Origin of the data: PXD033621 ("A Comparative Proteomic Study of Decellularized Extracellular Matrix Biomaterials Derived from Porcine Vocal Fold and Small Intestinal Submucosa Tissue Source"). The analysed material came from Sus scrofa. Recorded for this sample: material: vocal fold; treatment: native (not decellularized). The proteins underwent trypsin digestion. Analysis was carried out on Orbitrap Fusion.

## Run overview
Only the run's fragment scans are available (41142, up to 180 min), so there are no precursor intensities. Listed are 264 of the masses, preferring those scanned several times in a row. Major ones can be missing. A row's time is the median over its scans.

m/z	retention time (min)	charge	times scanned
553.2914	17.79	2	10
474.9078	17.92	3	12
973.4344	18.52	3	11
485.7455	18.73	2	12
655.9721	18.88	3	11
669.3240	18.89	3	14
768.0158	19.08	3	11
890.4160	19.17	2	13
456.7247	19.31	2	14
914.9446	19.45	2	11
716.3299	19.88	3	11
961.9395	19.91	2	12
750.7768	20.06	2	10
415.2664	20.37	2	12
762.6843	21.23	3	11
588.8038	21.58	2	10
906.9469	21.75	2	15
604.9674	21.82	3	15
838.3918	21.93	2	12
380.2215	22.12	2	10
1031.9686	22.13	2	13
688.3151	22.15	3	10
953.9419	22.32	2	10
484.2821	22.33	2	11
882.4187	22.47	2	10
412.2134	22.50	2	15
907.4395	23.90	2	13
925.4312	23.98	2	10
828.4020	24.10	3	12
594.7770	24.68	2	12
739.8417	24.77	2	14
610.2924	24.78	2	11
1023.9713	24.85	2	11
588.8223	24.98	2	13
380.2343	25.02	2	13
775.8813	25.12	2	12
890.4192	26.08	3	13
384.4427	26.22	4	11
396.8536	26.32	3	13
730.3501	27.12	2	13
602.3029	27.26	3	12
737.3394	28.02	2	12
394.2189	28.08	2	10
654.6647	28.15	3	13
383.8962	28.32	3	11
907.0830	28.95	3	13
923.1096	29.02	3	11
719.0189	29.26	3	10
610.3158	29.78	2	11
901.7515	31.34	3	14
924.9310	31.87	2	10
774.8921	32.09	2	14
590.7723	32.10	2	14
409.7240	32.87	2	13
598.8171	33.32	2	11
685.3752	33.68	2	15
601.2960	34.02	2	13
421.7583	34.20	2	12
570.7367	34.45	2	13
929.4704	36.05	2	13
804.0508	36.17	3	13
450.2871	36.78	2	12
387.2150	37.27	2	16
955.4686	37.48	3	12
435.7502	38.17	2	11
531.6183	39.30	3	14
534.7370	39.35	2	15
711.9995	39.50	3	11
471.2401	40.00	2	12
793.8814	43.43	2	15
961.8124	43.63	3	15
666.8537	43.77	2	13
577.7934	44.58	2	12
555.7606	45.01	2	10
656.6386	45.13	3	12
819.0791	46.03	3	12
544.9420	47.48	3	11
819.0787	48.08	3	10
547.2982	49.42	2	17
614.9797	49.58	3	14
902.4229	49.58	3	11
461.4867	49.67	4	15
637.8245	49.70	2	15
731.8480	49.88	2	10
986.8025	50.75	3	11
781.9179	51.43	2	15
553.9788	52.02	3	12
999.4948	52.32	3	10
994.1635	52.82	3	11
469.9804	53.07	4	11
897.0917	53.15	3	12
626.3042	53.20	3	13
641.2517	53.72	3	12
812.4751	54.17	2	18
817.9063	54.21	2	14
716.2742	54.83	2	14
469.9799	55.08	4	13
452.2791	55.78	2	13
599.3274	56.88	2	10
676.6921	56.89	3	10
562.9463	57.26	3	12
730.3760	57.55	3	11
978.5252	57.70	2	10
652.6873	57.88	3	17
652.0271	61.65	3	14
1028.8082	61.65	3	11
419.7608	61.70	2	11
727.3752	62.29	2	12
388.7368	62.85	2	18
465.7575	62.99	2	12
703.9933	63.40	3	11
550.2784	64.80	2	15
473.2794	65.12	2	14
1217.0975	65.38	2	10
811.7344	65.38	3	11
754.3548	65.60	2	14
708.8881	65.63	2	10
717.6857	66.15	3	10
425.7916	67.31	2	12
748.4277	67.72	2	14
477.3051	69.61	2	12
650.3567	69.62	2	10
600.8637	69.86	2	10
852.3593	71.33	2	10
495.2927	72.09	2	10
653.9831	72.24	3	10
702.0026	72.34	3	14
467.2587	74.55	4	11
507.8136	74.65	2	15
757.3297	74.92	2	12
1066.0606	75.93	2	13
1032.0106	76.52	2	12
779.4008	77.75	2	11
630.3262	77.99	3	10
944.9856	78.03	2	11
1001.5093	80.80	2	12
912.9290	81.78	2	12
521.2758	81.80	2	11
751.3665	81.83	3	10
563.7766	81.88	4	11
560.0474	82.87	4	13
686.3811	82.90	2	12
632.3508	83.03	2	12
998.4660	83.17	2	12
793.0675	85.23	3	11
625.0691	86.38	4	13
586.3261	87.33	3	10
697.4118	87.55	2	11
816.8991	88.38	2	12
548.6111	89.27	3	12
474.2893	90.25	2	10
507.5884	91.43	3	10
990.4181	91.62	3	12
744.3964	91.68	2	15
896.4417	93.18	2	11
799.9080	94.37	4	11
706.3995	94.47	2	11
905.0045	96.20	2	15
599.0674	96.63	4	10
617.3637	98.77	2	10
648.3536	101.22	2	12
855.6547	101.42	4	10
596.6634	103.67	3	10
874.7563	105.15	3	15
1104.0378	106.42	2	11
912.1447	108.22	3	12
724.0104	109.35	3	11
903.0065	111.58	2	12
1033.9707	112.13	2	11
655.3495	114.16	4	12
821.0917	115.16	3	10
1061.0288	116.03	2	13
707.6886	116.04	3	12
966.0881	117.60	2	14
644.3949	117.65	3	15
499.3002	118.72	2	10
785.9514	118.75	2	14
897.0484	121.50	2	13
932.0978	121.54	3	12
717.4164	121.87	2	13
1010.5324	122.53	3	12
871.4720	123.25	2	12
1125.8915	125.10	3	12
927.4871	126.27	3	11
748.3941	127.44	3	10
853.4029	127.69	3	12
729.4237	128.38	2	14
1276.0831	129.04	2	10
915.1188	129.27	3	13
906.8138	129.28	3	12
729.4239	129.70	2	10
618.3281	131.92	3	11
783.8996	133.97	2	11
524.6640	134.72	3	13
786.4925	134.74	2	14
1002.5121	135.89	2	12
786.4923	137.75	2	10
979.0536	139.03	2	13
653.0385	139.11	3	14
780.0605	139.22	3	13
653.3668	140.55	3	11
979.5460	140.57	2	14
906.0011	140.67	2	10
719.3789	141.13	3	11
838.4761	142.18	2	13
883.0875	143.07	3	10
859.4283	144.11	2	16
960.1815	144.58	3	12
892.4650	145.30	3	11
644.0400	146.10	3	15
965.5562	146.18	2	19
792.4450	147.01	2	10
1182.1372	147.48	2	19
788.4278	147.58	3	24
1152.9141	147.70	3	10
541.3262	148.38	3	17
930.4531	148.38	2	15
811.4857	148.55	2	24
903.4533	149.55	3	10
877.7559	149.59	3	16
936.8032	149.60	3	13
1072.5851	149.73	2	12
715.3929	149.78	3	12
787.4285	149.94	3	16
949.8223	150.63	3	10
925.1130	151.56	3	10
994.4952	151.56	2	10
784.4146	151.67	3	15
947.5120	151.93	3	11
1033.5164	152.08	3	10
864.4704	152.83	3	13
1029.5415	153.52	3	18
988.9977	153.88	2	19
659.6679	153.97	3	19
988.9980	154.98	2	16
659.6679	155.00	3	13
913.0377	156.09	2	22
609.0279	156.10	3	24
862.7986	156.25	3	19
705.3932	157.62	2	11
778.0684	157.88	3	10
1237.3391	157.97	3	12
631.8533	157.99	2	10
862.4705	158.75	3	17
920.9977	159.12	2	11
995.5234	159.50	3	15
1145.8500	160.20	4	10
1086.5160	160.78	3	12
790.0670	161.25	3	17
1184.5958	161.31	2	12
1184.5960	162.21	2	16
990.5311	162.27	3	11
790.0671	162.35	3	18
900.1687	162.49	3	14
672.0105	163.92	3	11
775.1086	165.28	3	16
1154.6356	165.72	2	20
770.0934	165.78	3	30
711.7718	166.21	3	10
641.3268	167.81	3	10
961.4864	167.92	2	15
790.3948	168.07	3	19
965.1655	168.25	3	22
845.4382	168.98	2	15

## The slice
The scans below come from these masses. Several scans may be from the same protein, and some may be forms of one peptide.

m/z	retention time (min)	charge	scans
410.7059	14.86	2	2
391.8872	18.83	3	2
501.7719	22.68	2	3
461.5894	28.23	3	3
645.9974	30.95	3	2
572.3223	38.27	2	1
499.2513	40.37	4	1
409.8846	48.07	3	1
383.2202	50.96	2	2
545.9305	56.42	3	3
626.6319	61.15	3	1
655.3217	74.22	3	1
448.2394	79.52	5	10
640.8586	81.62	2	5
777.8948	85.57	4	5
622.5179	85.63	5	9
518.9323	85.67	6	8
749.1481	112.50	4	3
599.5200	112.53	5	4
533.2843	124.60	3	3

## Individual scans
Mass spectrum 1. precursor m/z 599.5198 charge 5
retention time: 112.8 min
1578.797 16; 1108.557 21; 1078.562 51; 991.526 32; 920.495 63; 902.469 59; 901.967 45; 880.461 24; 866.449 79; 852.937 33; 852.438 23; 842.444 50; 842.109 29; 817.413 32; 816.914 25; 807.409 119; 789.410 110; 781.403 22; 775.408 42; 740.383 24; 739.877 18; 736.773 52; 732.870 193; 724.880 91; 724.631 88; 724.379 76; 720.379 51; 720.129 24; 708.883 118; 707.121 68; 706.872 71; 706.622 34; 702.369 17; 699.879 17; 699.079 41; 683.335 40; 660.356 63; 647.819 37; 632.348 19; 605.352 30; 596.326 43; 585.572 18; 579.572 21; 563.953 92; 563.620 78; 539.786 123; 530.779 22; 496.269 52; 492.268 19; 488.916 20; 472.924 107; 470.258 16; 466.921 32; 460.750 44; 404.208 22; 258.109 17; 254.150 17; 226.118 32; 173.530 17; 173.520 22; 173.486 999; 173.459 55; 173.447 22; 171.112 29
Candidate sequences:
  VADALTK[+58.0055]AVGHLDDLPGALSALSDLHAHK - 70%
Source protein: Hemoglobin subunit alpha (HBA, P01965) (or a close relative), if the peptide is right
Fragment ions: b2 171.112, internal-PGA 226.118, internal-ADA 258.109, y7^2 404.208, y8^2 460.750, b5 470.258, y14^3 472.924, b14^3 488.916, y4 492.268, y9^2 496.269, y10-H2O^2 530.779, y10^2 539.786, y11^2 596.326, y5 605.352, y13^2 660.356, y14-H2O^2 699.879, y6-H2O 702.369, y14^2 708.883, y6 720.379, b14^2 732.870, b7-NH3 740.383, b15^2 789.410, y7 807.409, y24^3 842.109, y24^3 M+1 842.444, b17^2 866.449, b18^2 901.967, b18^2 M+1 902.469, y8 920.495, y9 991.526, y10 1078.562

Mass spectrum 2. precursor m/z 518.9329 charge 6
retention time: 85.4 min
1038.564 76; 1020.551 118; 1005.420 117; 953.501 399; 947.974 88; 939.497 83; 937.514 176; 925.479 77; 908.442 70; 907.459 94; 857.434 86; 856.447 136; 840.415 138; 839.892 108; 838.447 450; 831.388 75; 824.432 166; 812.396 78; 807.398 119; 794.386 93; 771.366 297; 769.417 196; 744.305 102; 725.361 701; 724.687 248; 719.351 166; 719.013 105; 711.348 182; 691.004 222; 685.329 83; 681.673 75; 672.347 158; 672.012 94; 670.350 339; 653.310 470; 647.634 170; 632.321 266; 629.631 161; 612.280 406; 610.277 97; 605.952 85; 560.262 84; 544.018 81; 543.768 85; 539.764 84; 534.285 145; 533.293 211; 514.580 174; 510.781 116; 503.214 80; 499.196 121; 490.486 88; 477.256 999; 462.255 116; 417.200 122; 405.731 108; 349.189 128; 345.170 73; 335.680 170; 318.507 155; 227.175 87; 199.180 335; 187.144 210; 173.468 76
Candidate sequences:
  LLSHC[+58.0055]LLVTLAAHHPDDFNPSVHASLDK - 99%
Source protein: Hemoglobin subunit alpha (HBA, P01965) (or a close relative)
Fragment ions: a2 199.180, b2 227.175, y9^3 318.507, y6^2 335.680, internal-AAHH 417.200, y4 462.255, y9^2 477.256, internal-LSHC[+58.0055] 499.196, b9-H2O^2 510.781, y14^3 514.580, y5 533.293, y15^3 560.262, y16^3 605.952, b5 612.280, y17^3 629.631, b17^3 632.321, y18^3 653.310, y6 670.350, y19^3 691.004, b19^3 719.351, y20^3 724.687, b6 725.361, y7 769.417, y14^2 771.366, y15-NH3^2 831.388, b7 838.447, y15^2 839.892, y8 856.447, b8 937.514, b17^2 947.974, y9 953.501, b9-H2O 1020.551, b9 1038.564

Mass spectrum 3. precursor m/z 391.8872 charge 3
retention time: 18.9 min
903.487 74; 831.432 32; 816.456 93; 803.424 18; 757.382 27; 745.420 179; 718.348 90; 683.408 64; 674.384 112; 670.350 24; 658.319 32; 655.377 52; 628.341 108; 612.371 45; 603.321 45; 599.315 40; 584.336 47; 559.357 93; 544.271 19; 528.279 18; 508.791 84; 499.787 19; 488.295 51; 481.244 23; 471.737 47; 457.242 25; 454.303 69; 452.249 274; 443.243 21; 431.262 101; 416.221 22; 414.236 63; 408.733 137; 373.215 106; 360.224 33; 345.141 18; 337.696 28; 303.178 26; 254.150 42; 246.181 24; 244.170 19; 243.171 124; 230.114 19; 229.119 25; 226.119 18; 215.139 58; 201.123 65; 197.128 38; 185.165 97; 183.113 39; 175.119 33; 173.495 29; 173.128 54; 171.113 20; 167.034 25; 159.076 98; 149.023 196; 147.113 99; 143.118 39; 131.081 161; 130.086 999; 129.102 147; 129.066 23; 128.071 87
Candidate sequences: unassigned

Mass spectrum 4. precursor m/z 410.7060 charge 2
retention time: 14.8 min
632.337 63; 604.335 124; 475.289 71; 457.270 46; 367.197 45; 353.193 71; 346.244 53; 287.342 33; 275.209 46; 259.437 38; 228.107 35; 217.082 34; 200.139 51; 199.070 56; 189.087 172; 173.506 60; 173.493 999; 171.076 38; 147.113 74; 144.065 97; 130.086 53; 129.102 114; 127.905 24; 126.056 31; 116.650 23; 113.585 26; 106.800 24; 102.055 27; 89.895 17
Candidate sequences:
  DTEEAKK - 99%
Source protein: Alpha-1-antitrypsin (SERPINA1, P50447)
Fragment ions: E immonium 102.055, y1-H2O 129.102, y1-NH3 130.086, y1 147.113, a2 189.087, b2-H2O 199.070, b2 217.082, y2 275.209, y3 346.244, y6^2 353.193, y4-H2O 457.270, y4 475.289, y5 604.335

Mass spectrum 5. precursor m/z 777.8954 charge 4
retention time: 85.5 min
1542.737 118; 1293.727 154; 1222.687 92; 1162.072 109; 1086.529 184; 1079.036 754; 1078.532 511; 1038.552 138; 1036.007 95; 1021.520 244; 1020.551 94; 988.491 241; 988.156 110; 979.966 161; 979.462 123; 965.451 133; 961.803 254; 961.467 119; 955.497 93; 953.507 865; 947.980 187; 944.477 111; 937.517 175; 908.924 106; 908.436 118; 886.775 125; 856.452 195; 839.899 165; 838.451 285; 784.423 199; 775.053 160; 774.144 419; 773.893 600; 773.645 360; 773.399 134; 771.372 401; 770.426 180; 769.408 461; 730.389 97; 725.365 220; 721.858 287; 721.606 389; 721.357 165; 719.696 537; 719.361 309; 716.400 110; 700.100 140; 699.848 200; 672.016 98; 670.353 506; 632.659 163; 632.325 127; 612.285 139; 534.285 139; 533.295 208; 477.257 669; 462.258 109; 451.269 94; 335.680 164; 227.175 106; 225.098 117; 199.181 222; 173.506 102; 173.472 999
Same neutral mass as scan 2, at another charge and at about the same time. The peaks in common include scan 2's y5, y6, y6^2, y8, y9, y9^2, y14^2 and y15^2.
Candidate sequences:
  LLSHC[+58.0055]LLVTLAAHHPDDFNPSVHASLDK - 99%
Source protein: Hemoglobin subunit alpha (HBA, P01965) (or a close relative)
Fragment ions: a2 199.181, internal-SH 225.098, b2 227.175, y6^2 335.680, b4 451.269, y4 462.258, y9^2 477.257, y5 533.295, y10^2 534.285, b5 612.285, b17^3 632.325, b17^3 M+1 632.659, y6 670.353, b19^3 719.361, b19^3 M+1 719.696, y26^4 721.357, y26^4 M+1 721.606, y26^4 M+2 721.858, b6 725.365, y14^2 771.372, p-H2O^4 773.399, p-NH3^4 773.645, p-NH3^4 M+1 773.893, p-NH3^4 M+2 774.144, b14^2 784.423, b7 838.451, y15^2 839.899, y8 856.452, y24^3 886.775, y16^2 908.436, b8 937.517, b17^2 947.980, y9 953.507, y26^3 961.467, y26^3 M+1 961.803, y18^2 979.462, y18^2 M+1 979.966, b27^3 988.156, b27^3 M+1 988.491, b9-H2O 1020.551, b18^2 1021.520, y19^2 1036.007, b9 1038.552, b19^2 1078.532, b19^2 M+1 1079.036, y20^2 1086.529, b21-NH3^2 1162.072, b11 1222.687, b12 1293.727

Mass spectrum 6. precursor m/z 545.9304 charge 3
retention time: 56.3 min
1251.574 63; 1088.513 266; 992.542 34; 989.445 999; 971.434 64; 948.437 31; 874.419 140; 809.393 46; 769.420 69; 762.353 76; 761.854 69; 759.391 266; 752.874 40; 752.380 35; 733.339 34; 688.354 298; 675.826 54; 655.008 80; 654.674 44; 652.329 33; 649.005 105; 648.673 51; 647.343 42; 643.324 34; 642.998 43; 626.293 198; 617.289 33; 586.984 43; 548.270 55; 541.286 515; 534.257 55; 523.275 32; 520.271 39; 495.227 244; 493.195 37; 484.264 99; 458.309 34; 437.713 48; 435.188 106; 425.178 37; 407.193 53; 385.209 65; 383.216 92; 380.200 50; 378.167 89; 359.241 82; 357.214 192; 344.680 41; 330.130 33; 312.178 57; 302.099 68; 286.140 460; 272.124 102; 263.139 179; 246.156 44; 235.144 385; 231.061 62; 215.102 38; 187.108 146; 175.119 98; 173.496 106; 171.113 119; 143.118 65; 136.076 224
Candidate sequences: unidentified

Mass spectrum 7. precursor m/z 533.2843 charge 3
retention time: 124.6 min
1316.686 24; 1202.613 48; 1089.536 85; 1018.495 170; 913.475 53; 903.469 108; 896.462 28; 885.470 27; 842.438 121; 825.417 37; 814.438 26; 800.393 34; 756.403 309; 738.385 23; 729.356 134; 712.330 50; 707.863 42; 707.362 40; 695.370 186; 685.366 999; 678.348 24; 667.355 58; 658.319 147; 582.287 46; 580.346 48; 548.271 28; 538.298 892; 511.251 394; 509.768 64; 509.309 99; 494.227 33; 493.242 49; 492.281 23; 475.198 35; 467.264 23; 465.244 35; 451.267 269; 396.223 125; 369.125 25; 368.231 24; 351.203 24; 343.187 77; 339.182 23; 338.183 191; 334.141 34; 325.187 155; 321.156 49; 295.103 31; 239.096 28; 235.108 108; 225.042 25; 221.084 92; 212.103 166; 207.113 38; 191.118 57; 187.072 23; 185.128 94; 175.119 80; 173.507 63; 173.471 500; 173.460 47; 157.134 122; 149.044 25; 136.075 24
Candidate sequences:
  IAPNLADFAFSLYR - 99%
Source protein: Alpha-1-antitrypsin (SERPINA1, P50447)
Fragment ions: Y immonium 136.075, a2 157.134, y1 175.119, b2 185.128, internal-AD 187.072, internal-FS-CO 207.113, internal-PN 212.103, internal-FS 235.108, y2-NH3 321.156, internal-PNL 325.187, internal-ADF 334.141, y2 338.183, y5^2 343.187, a4 368.231, b4 396.223, y3 451.267, b5-NH3 492.281, b5 509.309, internal-FSLY 511.251, y4 538.298, b6 580.346, internal-PNLADF 658.319, y5-H2O 667.355, b7-NH3 678.348, y5 685.366, b7 695.370, y12^2 707.362, y12^2 M+1 707.863, y6-H2O 738.385, y6 756.403, b8-NH3 825.417, b8 842.438, y7-H2O 885.470, y7 903.469, b9 913.475, y8 1018.495, y9 1089.536, y10 1202.613

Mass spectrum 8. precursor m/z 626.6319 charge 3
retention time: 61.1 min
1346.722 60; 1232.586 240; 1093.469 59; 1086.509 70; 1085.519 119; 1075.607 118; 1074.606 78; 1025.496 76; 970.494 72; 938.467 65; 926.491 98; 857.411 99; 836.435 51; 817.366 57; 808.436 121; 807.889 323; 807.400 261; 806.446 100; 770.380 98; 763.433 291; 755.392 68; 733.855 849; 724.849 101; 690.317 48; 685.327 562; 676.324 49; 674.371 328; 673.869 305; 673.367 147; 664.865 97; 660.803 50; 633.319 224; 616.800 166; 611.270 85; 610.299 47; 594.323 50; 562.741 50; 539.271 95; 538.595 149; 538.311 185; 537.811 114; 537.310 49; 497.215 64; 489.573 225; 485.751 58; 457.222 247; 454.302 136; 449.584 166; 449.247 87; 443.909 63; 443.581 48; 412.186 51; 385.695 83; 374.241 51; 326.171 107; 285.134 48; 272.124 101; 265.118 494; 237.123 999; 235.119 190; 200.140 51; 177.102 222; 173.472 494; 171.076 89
Candidate sequences:
  TYFPHFN[+0.9840]LSHGSDQVK - 99%
Source protein: Hemoglobin subunit alpha (HBA, P01965) (or a close relative)
Fragment ions: internal-PH 235.119, a2 237.123, b2 265.118, internal-HF 285.134, y3 374.241, y7^2 385.695, b3 412.186, y9^2 485.751, y13^3 489.573, internal-PHFN[+0.9840] 497.215, y14^3 538.595, internal-PHFN[+0.9840]L 610.299, y11^2 616.800, y6 633.319, y12-H2O^2 676.324, y12^2 685.327, y13-H2O^2 724.849, y13^2 733.855, y7 770.380, y8 857.411, y9 970.494, y10 1085.519, y11 1232.586

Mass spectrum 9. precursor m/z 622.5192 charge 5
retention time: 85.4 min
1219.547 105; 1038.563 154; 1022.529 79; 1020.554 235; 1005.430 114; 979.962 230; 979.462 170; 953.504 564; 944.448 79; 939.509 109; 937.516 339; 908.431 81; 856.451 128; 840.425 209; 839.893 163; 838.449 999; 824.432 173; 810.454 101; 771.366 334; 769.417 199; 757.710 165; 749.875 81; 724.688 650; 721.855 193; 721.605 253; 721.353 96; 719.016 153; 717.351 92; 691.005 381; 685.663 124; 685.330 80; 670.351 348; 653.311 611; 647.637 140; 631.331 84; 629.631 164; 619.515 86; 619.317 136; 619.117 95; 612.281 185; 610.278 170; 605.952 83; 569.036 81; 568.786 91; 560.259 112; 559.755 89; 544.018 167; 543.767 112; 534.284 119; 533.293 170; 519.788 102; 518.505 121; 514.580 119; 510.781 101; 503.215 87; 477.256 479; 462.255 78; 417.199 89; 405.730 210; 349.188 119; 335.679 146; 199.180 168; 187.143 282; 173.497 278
The same neutral mass as scan 2, in a different charge state and at about the same time. Recurring here: scan 2's y14^2, y14^3, y15^2, y16^3, y17^3, y18^3, y19^3 and y20^3.
Candidate sequences:
  LLSHC[+58.0055]LLVTLAAHHPDDFNPSVHASLDK - 99%
Source protein: Hemoglobin subunit alpha (HBA, P01965) (or a close relative)
Fragment ions: a2 199.180, y6^2 335.679, internal-AAHH 417.199, y4 462.255, y9^2 477.256, b9-H2O^2 510.781, y14^3 514.580, b9^2 519.788, y5 533.293, y16^3 605.952, b5 612.281, p-NH3^5 619.117, p-NH3^5 M+1 619.317, p-NH3^5 M+2 619.515, y17^3 629.631, y18^3 653.311, y6 670.351, y19^3 691.005, y20^3 724.688, y21^3 757.710, y7 769.417, y14^2 771.366, a7 810.454, b7 838.449, y15^2 839.893, y8 856.451, y16^2 908.431, b8 937.516, y9 953.504, y18^2 979.462, y18^2 M+1 979.962, b9-H2O 1020.554, b9 1038.563

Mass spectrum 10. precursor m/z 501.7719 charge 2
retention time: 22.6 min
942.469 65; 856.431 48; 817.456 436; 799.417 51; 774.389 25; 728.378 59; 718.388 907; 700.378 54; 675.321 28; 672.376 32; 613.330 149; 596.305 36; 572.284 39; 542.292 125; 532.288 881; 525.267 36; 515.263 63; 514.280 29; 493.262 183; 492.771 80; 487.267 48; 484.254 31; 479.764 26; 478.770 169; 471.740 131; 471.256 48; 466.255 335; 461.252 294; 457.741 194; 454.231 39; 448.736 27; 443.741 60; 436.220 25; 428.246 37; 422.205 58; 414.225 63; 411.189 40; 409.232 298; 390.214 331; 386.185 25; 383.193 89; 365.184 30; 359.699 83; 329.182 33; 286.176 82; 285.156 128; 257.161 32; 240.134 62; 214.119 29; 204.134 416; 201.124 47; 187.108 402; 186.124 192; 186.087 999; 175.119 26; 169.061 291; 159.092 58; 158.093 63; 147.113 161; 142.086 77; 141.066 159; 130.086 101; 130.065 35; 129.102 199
Candidate sequences:
  ANVK[+58.0055]AAWGK - 75%
Source protein: Hemoglobin subunit alpha (HBA, P01965) (or a close relative), if the peptide is right
Fragment ions: y1-H2O 129.102, y1-NH3 130.086, y1 147.113, a2 158.093, W immonium 159.092, b2-NH3 169.061, b2 186.087, y2-H2O 186.124, y2-NH3 187.108, y2 204.134, internal-NV 214.119, a3 257.161, b3 285.156, internal-VK[+58.0055] 286.176, internal-K[+58.0055]AA 329.182, y6^2 359.699, internal-AAWG 386.185, y3 390.214, y7^2 409.232, b4-NH3 454.231, y8-NH3^2 457.741, y4 461.252, y8^2 466.255, b4 471.256, p-H2O^2 492.771, p-NH3^2 493.262, y5-NH3 515.263, b5-NH3 525.267, y5 532.288, b5 542.292, b6-NH3 596.305, b6 613.330, y6 718.388, b7 799.417, y7 817.456, b8 856.431

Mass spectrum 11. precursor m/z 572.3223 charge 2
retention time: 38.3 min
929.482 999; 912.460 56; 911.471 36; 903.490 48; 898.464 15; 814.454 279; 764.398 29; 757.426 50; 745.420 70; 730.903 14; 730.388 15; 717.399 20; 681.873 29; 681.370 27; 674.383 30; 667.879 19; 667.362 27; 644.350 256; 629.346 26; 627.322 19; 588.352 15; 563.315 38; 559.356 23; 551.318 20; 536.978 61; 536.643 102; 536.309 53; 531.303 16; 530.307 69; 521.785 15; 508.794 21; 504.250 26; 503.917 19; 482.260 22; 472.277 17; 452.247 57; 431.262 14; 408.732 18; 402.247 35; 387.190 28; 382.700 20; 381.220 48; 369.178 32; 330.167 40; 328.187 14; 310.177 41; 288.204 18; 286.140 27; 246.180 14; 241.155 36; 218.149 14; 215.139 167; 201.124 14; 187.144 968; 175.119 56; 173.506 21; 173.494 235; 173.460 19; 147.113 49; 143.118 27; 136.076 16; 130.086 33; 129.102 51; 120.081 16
Candidate sequences:
  [+27.9949]-VLSAADKANVK - 40%
Source protein: Hemoglobin subunit alpha (HBA, P01965) (or a close relative), if the peptide is right
Fragment ions: y1-H2O 129.102, y1-NH3 130.086, y1 147.113, b2 241.155, y2 246.180, b3-H2O 310.177, b3 328.187, y8^2 408.732, y4 431.262, y9^2 452.247, y10^2 508.794, y5 559.356, p-H2O^2 563.315, y6 674.383, y7 745.420, b9 898.464, y9 903.490

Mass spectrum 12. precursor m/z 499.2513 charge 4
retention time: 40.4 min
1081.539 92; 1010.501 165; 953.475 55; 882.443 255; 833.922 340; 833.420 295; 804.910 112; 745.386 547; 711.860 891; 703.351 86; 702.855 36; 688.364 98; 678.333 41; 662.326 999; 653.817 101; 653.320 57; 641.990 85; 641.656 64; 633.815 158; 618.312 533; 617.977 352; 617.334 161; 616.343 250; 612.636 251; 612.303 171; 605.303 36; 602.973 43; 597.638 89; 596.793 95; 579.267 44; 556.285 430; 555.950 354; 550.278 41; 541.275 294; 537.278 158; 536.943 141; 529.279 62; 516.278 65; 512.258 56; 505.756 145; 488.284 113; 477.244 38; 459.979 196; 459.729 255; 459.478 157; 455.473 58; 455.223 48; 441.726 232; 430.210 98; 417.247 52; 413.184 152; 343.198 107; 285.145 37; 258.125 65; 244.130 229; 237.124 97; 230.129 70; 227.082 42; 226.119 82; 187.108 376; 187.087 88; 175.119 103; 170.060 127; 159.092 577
Candidate sequences:
  AAWGK[+58.0055]VGGQAGAHGAEALER - 75%
Source protein: Hemoglobin subunit alpha (HBA, P01965) (or a close relative), if the peptide is right
Fragment ions: W immonium 159.092, y1 175.119, internal-AW-CO 230.129, internal-GK[+58.0055] 244.130, internal-AW 258.125, internal-GK[+58.0055]V 343.198, y3 417.247, internal-WGK[+58.0055] 430.210, y8^2 441.726, y9^2 477.244, y4 488.284, y10^2 505.756, b11-H2O^2 512.258, internal-WGK[+58.0055]V 529.279, y16^3 536.943, y16^3 M+1 537.278, y11^2 541.275, y17^3 555.950, y17^3 M+1 556.285, y12-NH3^2 596.793, y12^2 605.303, y18^3 617.977, y18^3 M+1 618.312, y13^2 633.815, y19^3 641.656, y19^3 M+1 641.990, y14-H2O^2 653.320, b14^2 653.817, y14^2 662.326, y6 688.364, y15-H2O^2 702.855, y15-NH3^2 703.351, y15^2 711.860, y7 745.386, y16^2 804.910, y17^2 833.420, y17^2 M+1 833.922, y8 882.443, y9 953.475, y10 1010.501, y11 1081.539

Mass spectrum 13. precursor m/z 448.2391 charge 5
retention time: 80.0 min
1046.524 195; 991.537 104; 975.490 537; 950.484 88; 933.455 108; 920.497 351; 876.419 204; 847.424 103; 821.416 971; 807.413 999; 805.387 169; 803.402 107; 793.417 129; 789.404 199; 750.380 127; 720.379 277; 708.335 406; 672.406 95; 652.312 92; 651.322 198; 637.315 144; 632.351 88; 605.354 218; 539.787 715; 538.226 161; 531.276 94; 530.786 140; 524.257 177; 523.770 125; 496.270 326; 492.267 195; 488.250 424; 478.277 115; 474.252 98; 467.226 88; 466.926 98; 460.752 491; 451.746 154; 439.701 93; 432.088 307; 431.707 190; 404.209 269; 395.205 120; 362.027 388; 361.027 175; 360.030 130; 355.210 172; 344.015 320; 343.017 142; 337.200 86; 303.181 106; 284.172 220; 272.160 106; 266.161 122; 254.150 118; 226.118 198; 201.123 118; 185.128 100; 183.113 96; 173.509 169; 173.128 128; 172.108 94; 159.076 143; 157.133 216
Candidate sequences:
  AVGHLDDLPGALSALSDLHAHK - 99%
Source protein: Hemoglobin subunit alpha (HBA, P01965) (or a close relative)
Fragment ions: internal-AL-CO 157.133, internal-SA 159.076, internal-LS-CO 173.128, internal-LS-H2O 183.113, internal-AL 185.128, internal-LS 201.123, internal-PGA 226.118, internal-ALS-H2O 254.150, y2-H2O 266.161, internal-ALS 272.160, y2 284.172, y5^2 303.181, y3-H2O 337.200, y3 355.210, y7-H2O^2 395.205, y7^2 404.209, y8-H2O^2 451.746, y8^2 460.752, b5 478.277, b10^2 488.250, y4 492.267, y9^2 496.270, b11^2 523.770, y10-H2O^2 530.786, y10-NH3^2 531.276, y10^2 539.787, y5 605.354, b7 708.335, y6 720.379, y7-H2O 789.404, a8 793.417, b8-H2O 803.402, y7 807.413, b8 821.416, y8 920.497, b10 975.490, y9 991.537, b11 1046.524

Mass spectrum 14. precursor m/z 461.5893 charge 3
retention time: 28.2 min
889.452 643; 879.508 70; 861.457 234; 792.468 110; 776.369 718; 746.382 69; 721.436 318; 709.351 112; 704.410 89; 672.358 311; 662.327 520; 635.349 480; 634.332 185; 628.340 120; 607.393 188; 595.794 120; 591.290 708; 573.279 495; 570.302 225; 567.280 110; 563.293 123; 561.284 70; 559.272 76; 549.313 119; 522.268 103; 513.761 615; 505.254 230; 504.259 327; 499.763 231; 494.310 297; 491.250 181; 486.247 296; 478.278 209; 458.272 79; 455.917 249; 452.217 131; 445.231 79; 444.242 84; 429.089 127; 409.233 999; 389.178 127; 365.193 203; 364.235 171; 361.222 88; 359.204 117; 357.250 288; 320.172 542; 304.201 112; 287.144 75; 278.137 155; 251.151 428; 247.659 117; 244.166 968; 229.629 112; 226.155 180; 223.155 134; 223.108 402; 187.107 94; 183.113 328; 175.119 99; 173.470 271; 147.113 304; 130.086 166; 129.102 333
Candidate sequences:
  RYPSSANLHLPK - 99%
Source protein: Alpha-1-antitrypsin (SERPINA1, P50447)
Fragment ions: y1-H2O 129.102, y1-NH3 130.086, y1 147.113, internal-LH-CO 223.155, y2-H2O 226.155, y2 244.166, y4^2 247.659, internal-LH 251.151, b5-H2O^2 287.144, y5^2 304.201, b2 320.172, y3 357.250, y6^2 361.222, internal-LHL 364.235, internal-NLH 365.193, b8^2 445.231, p-NH3^3 455.917, internal-NLHL 478.278, b4-H2O 486.247, y4 494.310, b4 504.259, b9^2 513.761, a5 563.293, b10^2 570.302, b5-H2O 573.279, b5 591.290, y5 607.393, a6 634.332, b6 662.327, y6-NH3 704.410, y6 721.436, b7 776.369, y7 792.468, a8 861.457, y8 879.508, b8 889.452

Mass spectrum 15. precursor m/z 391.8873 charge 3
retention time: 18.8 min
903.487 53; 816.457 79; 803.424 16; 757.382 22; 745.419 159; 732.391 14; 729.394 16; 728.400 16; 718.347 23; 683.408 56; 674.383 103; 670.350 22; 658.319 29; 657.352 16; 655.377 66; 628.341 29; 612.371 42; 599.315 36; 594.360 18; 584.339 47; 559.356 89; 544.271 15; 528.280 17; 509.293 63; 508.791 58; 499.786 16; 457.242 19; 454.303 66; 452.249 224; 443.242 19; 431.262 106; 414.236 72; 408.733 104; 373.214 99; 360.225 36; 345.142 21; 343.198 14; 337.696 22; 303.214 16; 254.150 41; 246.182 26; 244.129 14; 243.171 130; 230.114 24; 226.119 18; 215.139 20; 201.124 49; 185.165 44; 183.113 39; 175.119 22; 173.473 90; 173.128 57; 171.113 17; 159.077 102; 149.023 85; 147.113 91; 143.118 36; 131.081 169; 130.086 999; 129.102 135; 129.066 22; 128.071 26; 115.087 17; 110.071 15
Candidate sequences: unassigned

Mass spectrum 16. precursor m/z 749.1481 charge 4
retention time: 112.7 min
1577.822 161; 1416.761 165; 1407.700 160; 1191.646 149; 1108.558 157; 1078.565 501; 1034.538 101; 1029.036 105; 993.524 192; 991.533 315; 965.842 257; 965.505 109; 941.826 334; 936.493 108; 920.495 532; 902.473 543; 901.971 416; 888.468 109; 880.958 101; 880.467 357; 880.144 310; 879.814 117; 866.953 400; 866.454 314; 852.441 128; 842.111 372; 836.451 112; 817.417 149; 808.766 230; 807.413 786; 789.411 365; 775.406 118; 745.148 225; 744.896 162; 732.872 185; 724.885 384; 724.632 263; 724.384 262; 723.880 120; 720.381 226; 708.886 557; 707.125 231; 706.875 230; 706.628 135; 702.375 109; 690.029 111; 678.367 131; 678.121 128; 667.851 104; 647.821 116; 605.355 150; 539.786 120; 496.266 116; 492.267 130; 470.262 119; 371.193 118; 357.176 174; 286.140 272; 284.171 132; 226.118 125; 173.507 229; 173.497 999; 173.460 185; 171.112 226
Candidate sequences: no confident match

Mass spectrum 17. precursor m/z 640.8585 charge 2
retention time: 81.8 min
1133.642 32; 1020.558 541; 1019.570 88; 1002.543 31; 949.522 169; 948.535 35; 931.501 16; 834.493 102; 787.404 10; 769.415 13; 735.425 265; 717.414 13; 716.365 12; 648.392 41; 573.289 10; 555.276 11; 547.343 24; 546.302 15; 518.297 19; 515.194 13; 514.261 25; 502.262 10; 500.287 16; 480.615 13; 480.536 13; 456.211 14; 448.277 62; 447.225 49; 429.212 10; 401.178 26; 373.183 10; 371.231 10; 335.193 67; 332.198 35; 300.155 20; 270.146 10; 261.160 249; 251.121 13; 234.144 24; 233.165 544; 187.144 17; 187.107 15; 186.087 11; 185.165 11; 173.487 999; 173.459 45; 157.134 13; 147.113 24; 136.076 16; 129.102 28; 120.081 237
Candidate sequences:
  FLAN[+0.9840]VSTVLTSK - 99%
Source protein: Hemoglobin subunit alpha (HBA, P01965) (or a close relative)
Fragment ions: F immonium 120.081, y1-H2O 129.102, y1 147.113, internal-VS 187.107, a2 233.165, y2 234.144, b2 261.160, internal-LAN[+0.9840] 300.155, b3 332.198, y3 335.193, b4-H2O 429.212, b4 447.225, y4 448.277, y5 547.343, y6 648.392, b7-H2O 716.365, y7-H2O 717.414, y7 735.425, y8 834.493, y9 949.522, y10-H2O 1002.543, y10 1020.558, y11 1133.642

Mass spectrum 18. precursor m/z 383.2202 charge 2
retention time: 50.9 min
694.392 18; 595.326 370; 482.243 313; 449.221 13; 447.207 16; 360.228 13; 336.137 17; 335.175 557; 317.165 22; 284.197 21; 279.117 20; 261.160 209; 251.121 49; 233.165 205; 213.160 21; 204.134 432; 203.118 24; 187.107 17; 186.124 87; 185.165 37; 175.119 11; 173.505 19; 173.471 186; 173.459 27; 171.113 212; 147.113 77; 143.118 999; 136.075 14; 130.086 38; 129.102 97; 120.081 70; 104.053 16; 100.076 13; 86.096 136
Candidate sequences:
  AVLFMGK - 99%
Source protein: Alpha-1-antitrypsin (SERPINA1, P50447)
Fragment ions: L/I immonium 86.096, M immonium 104.053, F immonium 120.081, y1-H2O 129.102, y1-NH3 130.086, a2 143.118, y1 147.113, b2 171.113, internal-VL-CO 185.165, y2-H2O 186.124, y2-NH3 187.107, y2 204.134, internal-VL 213.160, internal-LF-CO 233.165, internal-FM-CO 251.121, internal-LF 261.160, internal-FM 279.117, b3 284.197, y3-H2O 317.165, y3 335.175, internal-FMG 336.137, internal-VLF 360.228, internal-LFMG 449.221, y4 482.243, y5 595.326, y6 694.392

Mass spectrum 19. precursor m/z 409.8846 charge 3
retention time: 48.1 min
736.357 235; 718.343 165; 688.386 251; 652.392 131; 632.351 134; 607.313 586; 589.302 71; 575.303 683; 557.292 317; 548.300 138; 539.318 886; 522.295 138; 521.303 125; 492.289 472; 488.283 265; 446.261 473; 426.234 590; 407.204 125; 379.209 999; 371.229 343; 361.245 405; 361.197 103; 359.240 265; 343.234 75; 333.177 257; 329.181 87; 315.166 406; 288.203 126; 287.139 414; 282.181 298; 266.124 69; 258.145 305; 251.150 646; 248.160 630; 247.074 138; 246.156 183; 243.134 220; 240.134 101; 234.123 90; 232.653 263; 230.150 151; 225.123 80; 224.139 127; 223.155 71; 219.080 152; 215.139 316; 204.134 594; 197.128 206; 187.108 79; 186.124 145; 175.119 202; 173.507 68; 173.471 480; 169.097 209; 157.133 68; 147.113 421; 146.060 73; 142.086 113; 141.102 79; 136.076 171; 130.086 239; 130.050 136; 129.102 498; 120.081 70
Candidate sequences:
  LHQLEDMLTK - 99%
Source protein: Alpha-1-antitrypsin (SERPINA1, P50447)
Fragment ions: y1-H2O 129.102, y1-NH3 130.086, y1 147.113, a2 223.155, y2-H2O 230.150, y2 248.160, b2 251.150, y3-H2O 343.234, b3-H2O 361.197, y3 361.245, b3 379.209, b4 492.289, y5-H2O 589.302, y5 607.313, b6 736.357
Likely interfering peptide: KEPALLELEGK (3+), giving y2 204.134, b2 258.145, y3 333.177, b4 426.234, y4 446.261, b5 539.318, y5 575.303, y6 688.386

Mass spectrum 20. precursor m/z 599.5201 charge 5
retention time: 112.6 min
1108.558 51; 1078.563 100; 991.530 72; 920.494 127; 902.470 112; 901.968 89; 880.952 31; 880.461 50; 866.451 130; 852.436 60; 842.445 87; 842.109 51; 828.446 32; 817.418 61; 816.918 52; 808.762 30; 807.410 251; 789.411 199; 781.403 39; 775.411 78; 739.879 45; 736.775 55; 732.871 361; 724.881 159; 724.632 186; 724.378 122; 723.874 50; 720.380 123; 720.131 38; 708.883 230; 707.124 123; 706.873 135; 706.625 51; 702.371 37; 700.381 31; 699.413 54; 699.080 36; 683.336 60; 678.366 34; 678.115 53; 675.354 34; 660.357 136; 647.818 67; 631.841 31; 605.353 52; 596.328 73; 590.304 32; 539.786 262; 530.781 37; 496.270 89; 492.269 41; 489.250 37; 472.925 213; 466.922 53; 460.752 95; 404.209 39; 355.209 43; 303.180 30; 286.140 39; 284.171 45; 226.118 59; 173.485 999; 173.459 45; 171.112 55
Compared with scan 13, the neutral mass is about 756.40 Da heavier. Recurring here: scan 13's y6, y7, y7^2, y8, y8^2, y9, y9^2 and y10^2. Shifted by that mass, divided by the ion's charge: scan 13's b10^2 to 866.451 (b17^2 here), b11^2 to 901.968 (b18^2 here).
Candidate sequences:
  VADALTK[+58.0055]AVGHLDDLPGALSALSDLHAHK - 65%
Source protein: Hemoglobin subunit alpha (HBA, P01965) (or a close relative), if the peptide is right
Fragment ions: b2 171.112, internal-PGA 226.118, y2 284.171, b3 286.140, y5^2 303.180, y3 355.209, y7^2 404.209, y8^2 460.752, y14^3 472.925, y4 492.269, y9^2 496.270, y10-H2O^2 530.781, y10^2 539.786, y11^2 596.328, y5 605.353, y12^2 631.841, y13^2 660.357, b13^2 675.354, y6-H2O 702.371, y14^2 708.883, y6 720.380, b14^2 732.871, b15^2 789.411, y7 807.410, b8 828.446, y24^3 842.109, y24^3 M+1 842.445, b17^2 866.451, b18^2 901.968, b18^2 M+1 902.470, y8 920.494, y9 991.530, y10 1078.563

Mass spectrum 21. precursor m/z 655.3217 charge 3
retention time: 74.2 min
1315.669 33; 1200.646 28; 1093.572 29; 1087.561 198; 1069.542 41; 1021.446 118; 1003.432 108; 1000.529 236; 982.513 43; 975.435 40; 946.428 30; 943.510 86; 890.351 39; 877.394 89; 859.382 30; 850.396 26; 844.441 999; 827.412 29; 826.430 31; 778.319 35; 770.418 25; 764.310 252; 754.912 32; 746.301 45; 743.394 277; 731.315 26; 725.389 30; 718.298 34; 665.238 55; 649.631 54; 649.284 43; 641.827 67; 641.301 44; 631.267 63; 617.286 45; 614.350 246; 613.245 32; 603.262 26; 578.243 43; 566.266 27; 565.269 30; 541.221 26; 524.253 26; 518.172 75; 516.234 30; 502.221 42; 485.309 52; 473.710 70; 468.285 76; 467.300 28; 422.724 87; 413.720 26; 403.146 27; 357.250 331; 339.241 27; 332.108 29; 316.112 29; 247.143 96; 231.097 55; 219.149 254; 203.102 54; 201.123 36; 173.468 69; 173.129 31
Candidate sequences:
  VFSDEADLSGVTEEQPLK - 99%
Source protein: Alpha-1-antitrypsin (SERPINA1, P50447)
Fragment ions: internal-LS-CO 173.129, internal-LS 201.123, internal-TE-CO 203.102, a2 219.149, internal-TE 231.097, b2 247.143, internal-DEA 316.112, internal-SDE 332.108, y3-H2O 339.241, y3 357.250, internal-SDEA 403.146, y7-H2O^2 413.720, y7^2 422.724, y4-H2O 467.300, y4-NH3 468.285, y4 485.309, b5 578.243, y5 614.350, b6-H2O 631.267, b6 649.284, y6-H2O 725.389, y6 743.394, b7-H2O 746.301, b7 764.310, y7-H2O 826.430, y7-NH3 827.412, y7 844.441, b8-H2O 859.382, b8 877.394, y8 943.510, y9-H2O 982.513, y9 1000.529, b10-H2O 1003.432, b10 1021.446, y10-H2O 1069.542, y10 1087.561, y11 1200.646, y12 1315.669

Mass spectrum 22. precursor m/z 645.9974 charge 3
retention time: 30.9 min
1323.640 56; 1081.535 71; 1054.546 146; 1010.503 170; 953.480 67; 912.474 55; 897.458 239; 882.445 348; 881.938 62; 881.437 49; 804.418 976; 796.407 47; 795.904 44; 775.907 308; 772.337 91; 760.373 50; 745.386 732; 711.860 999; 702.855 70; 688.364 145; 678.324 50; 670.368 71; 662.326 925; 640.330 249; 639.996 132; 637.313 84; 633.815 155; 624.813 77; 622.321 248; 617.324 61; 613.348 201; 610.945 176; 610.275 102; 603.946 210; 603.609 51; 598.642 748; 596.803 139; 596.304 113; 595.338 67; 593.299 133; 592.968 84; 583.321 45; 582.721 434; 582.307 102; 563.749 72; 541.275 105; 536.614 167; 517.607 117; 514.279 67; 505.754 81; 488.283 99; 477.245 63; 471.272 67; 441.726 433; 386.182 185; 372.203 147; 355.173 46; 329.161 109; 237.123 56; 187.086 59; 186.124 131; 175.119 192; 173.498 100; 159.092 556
Candidate sequences:
  AAWGKVGGQAGAHGAEALER - 99%
Source protein: Hemoglobin subunit alpha (HBA, P01965) (or a close relative)
Fragment ions: W immonium 159.092, y1 175.119, internal-GK 186.124, b3 329.161, internal-WGK 372.203, b4 386.182, y8^2 441.726, internal-WGKV 471.272, y9^2 477.245, y4 488.283, y10^2 505.754, b5 514.279, y17^3 536.614, y11^2 541.275, b6-H2O 595.338, b13^2 596.304, b13^2 M+1 596.803, y18^3 598.642, b6 613.348, y5 617.324, y19^3 622.321, b14^2 624.813, y13^2 633.815, p-H2O^3 639.996, p-NH3^3 640.330, y14^2 662.326, b7 670.368, y6 688.364, y15-H2O^2 702.855, y15^2 711.860, y7 745.386, b17^2 760.373, y16^2 775.907, y17-NH3^2 795.904, y17-NH3^2 M+1 796.407, y17^2 804.418, b19^2 881.437, b19^2 M+1 881.938, y8 882.445, y18^2 897.458, y9 953.480, y10 1010.503, b12 1054.546, y11 1081.535, y14 1323.640

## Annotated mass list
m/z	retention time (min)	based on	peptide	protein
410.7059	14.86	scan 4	DTEEAKK	SERPINA1
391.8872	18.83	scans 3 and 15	unknown	-
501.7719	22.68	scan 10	ANVK[+58.0055]AAWGK (uncertain)	HBA (or a close relative), if the peptide is right
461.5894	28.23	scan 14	RYPSSANLHLPK	SERPINA1
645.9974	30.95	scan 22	AAWGKVGGQAGAHGAEALER	HBA (or a close relative)
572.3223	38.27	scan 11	[+27.9949]-VLSAADKANVK (only a guess)	HBA (or a close relative), if the peptide is right
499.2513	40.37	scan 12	AAWGK[+58.0055]VGGQAGAHGAEALER (uncertain)	HBA (or a close relative), if the peptide is right
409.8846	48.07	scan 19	LHQLEDMLTK	SERPINA1
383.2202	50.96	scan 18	AVLFMGK	SERPINA1
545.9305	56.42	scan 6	unknown	-
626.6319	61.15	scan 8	TYFPHFN[+0.9840]LSHGSDQVK	HBA (or a close relative)
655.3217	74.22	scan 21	VFSDEADLSGVTEEQPLK	SERPINA1
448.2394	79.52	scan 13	AVGHLDDLPGALSALSDLHAHK	HBA (or a close relative)
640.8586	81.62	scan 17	FLAN[+0.9840]VSTVLTSK	HBA (or a close relative)
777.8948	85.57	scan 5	LLSHC[+58.0055]LLVTLAAHHPDDFNPSVHASLDK	HBA (or a close relative)
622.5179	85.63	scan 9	LLSHC[+58.0055]LLVTLAAHHPDDFNPSVHASLDK	HBA (or a close relative)
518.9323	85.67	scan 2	LLSHC[+58.0055]LLVTLAAHHPDDFNPSVHASLDK	HBA (or a close relative)
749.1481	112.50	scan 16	unknown	-
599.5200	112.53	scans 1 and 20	VADALTK[+58.0055]AVGHLDDLPGALSALSDLHAHK (uncertain)	HBA (or a close relative), if the peptide is right
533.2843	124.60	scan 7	IAPNLADFAFSLYR	SERPINA1

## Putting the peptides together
- Scans 2, 5, 8, 9, 13, 17 and 22: 5 peptides of Hemoglobin subunit alpha (HBA, P01965). These scans cover residues 12-31, 41-56, 69-90 and 100-139 of its 141 residues. Scans 1, 10, 11, 12 and 20 may belong here too.
- Scans 4, 7, 14, 18, 19 and 21: 6 peptides of Alpha-1-antitrypsin (SERPINA1, P50447). These scans cover residues 53-66, 176-182, 287-296, 306-317, 338-355 and 408-414 of its 421 residues.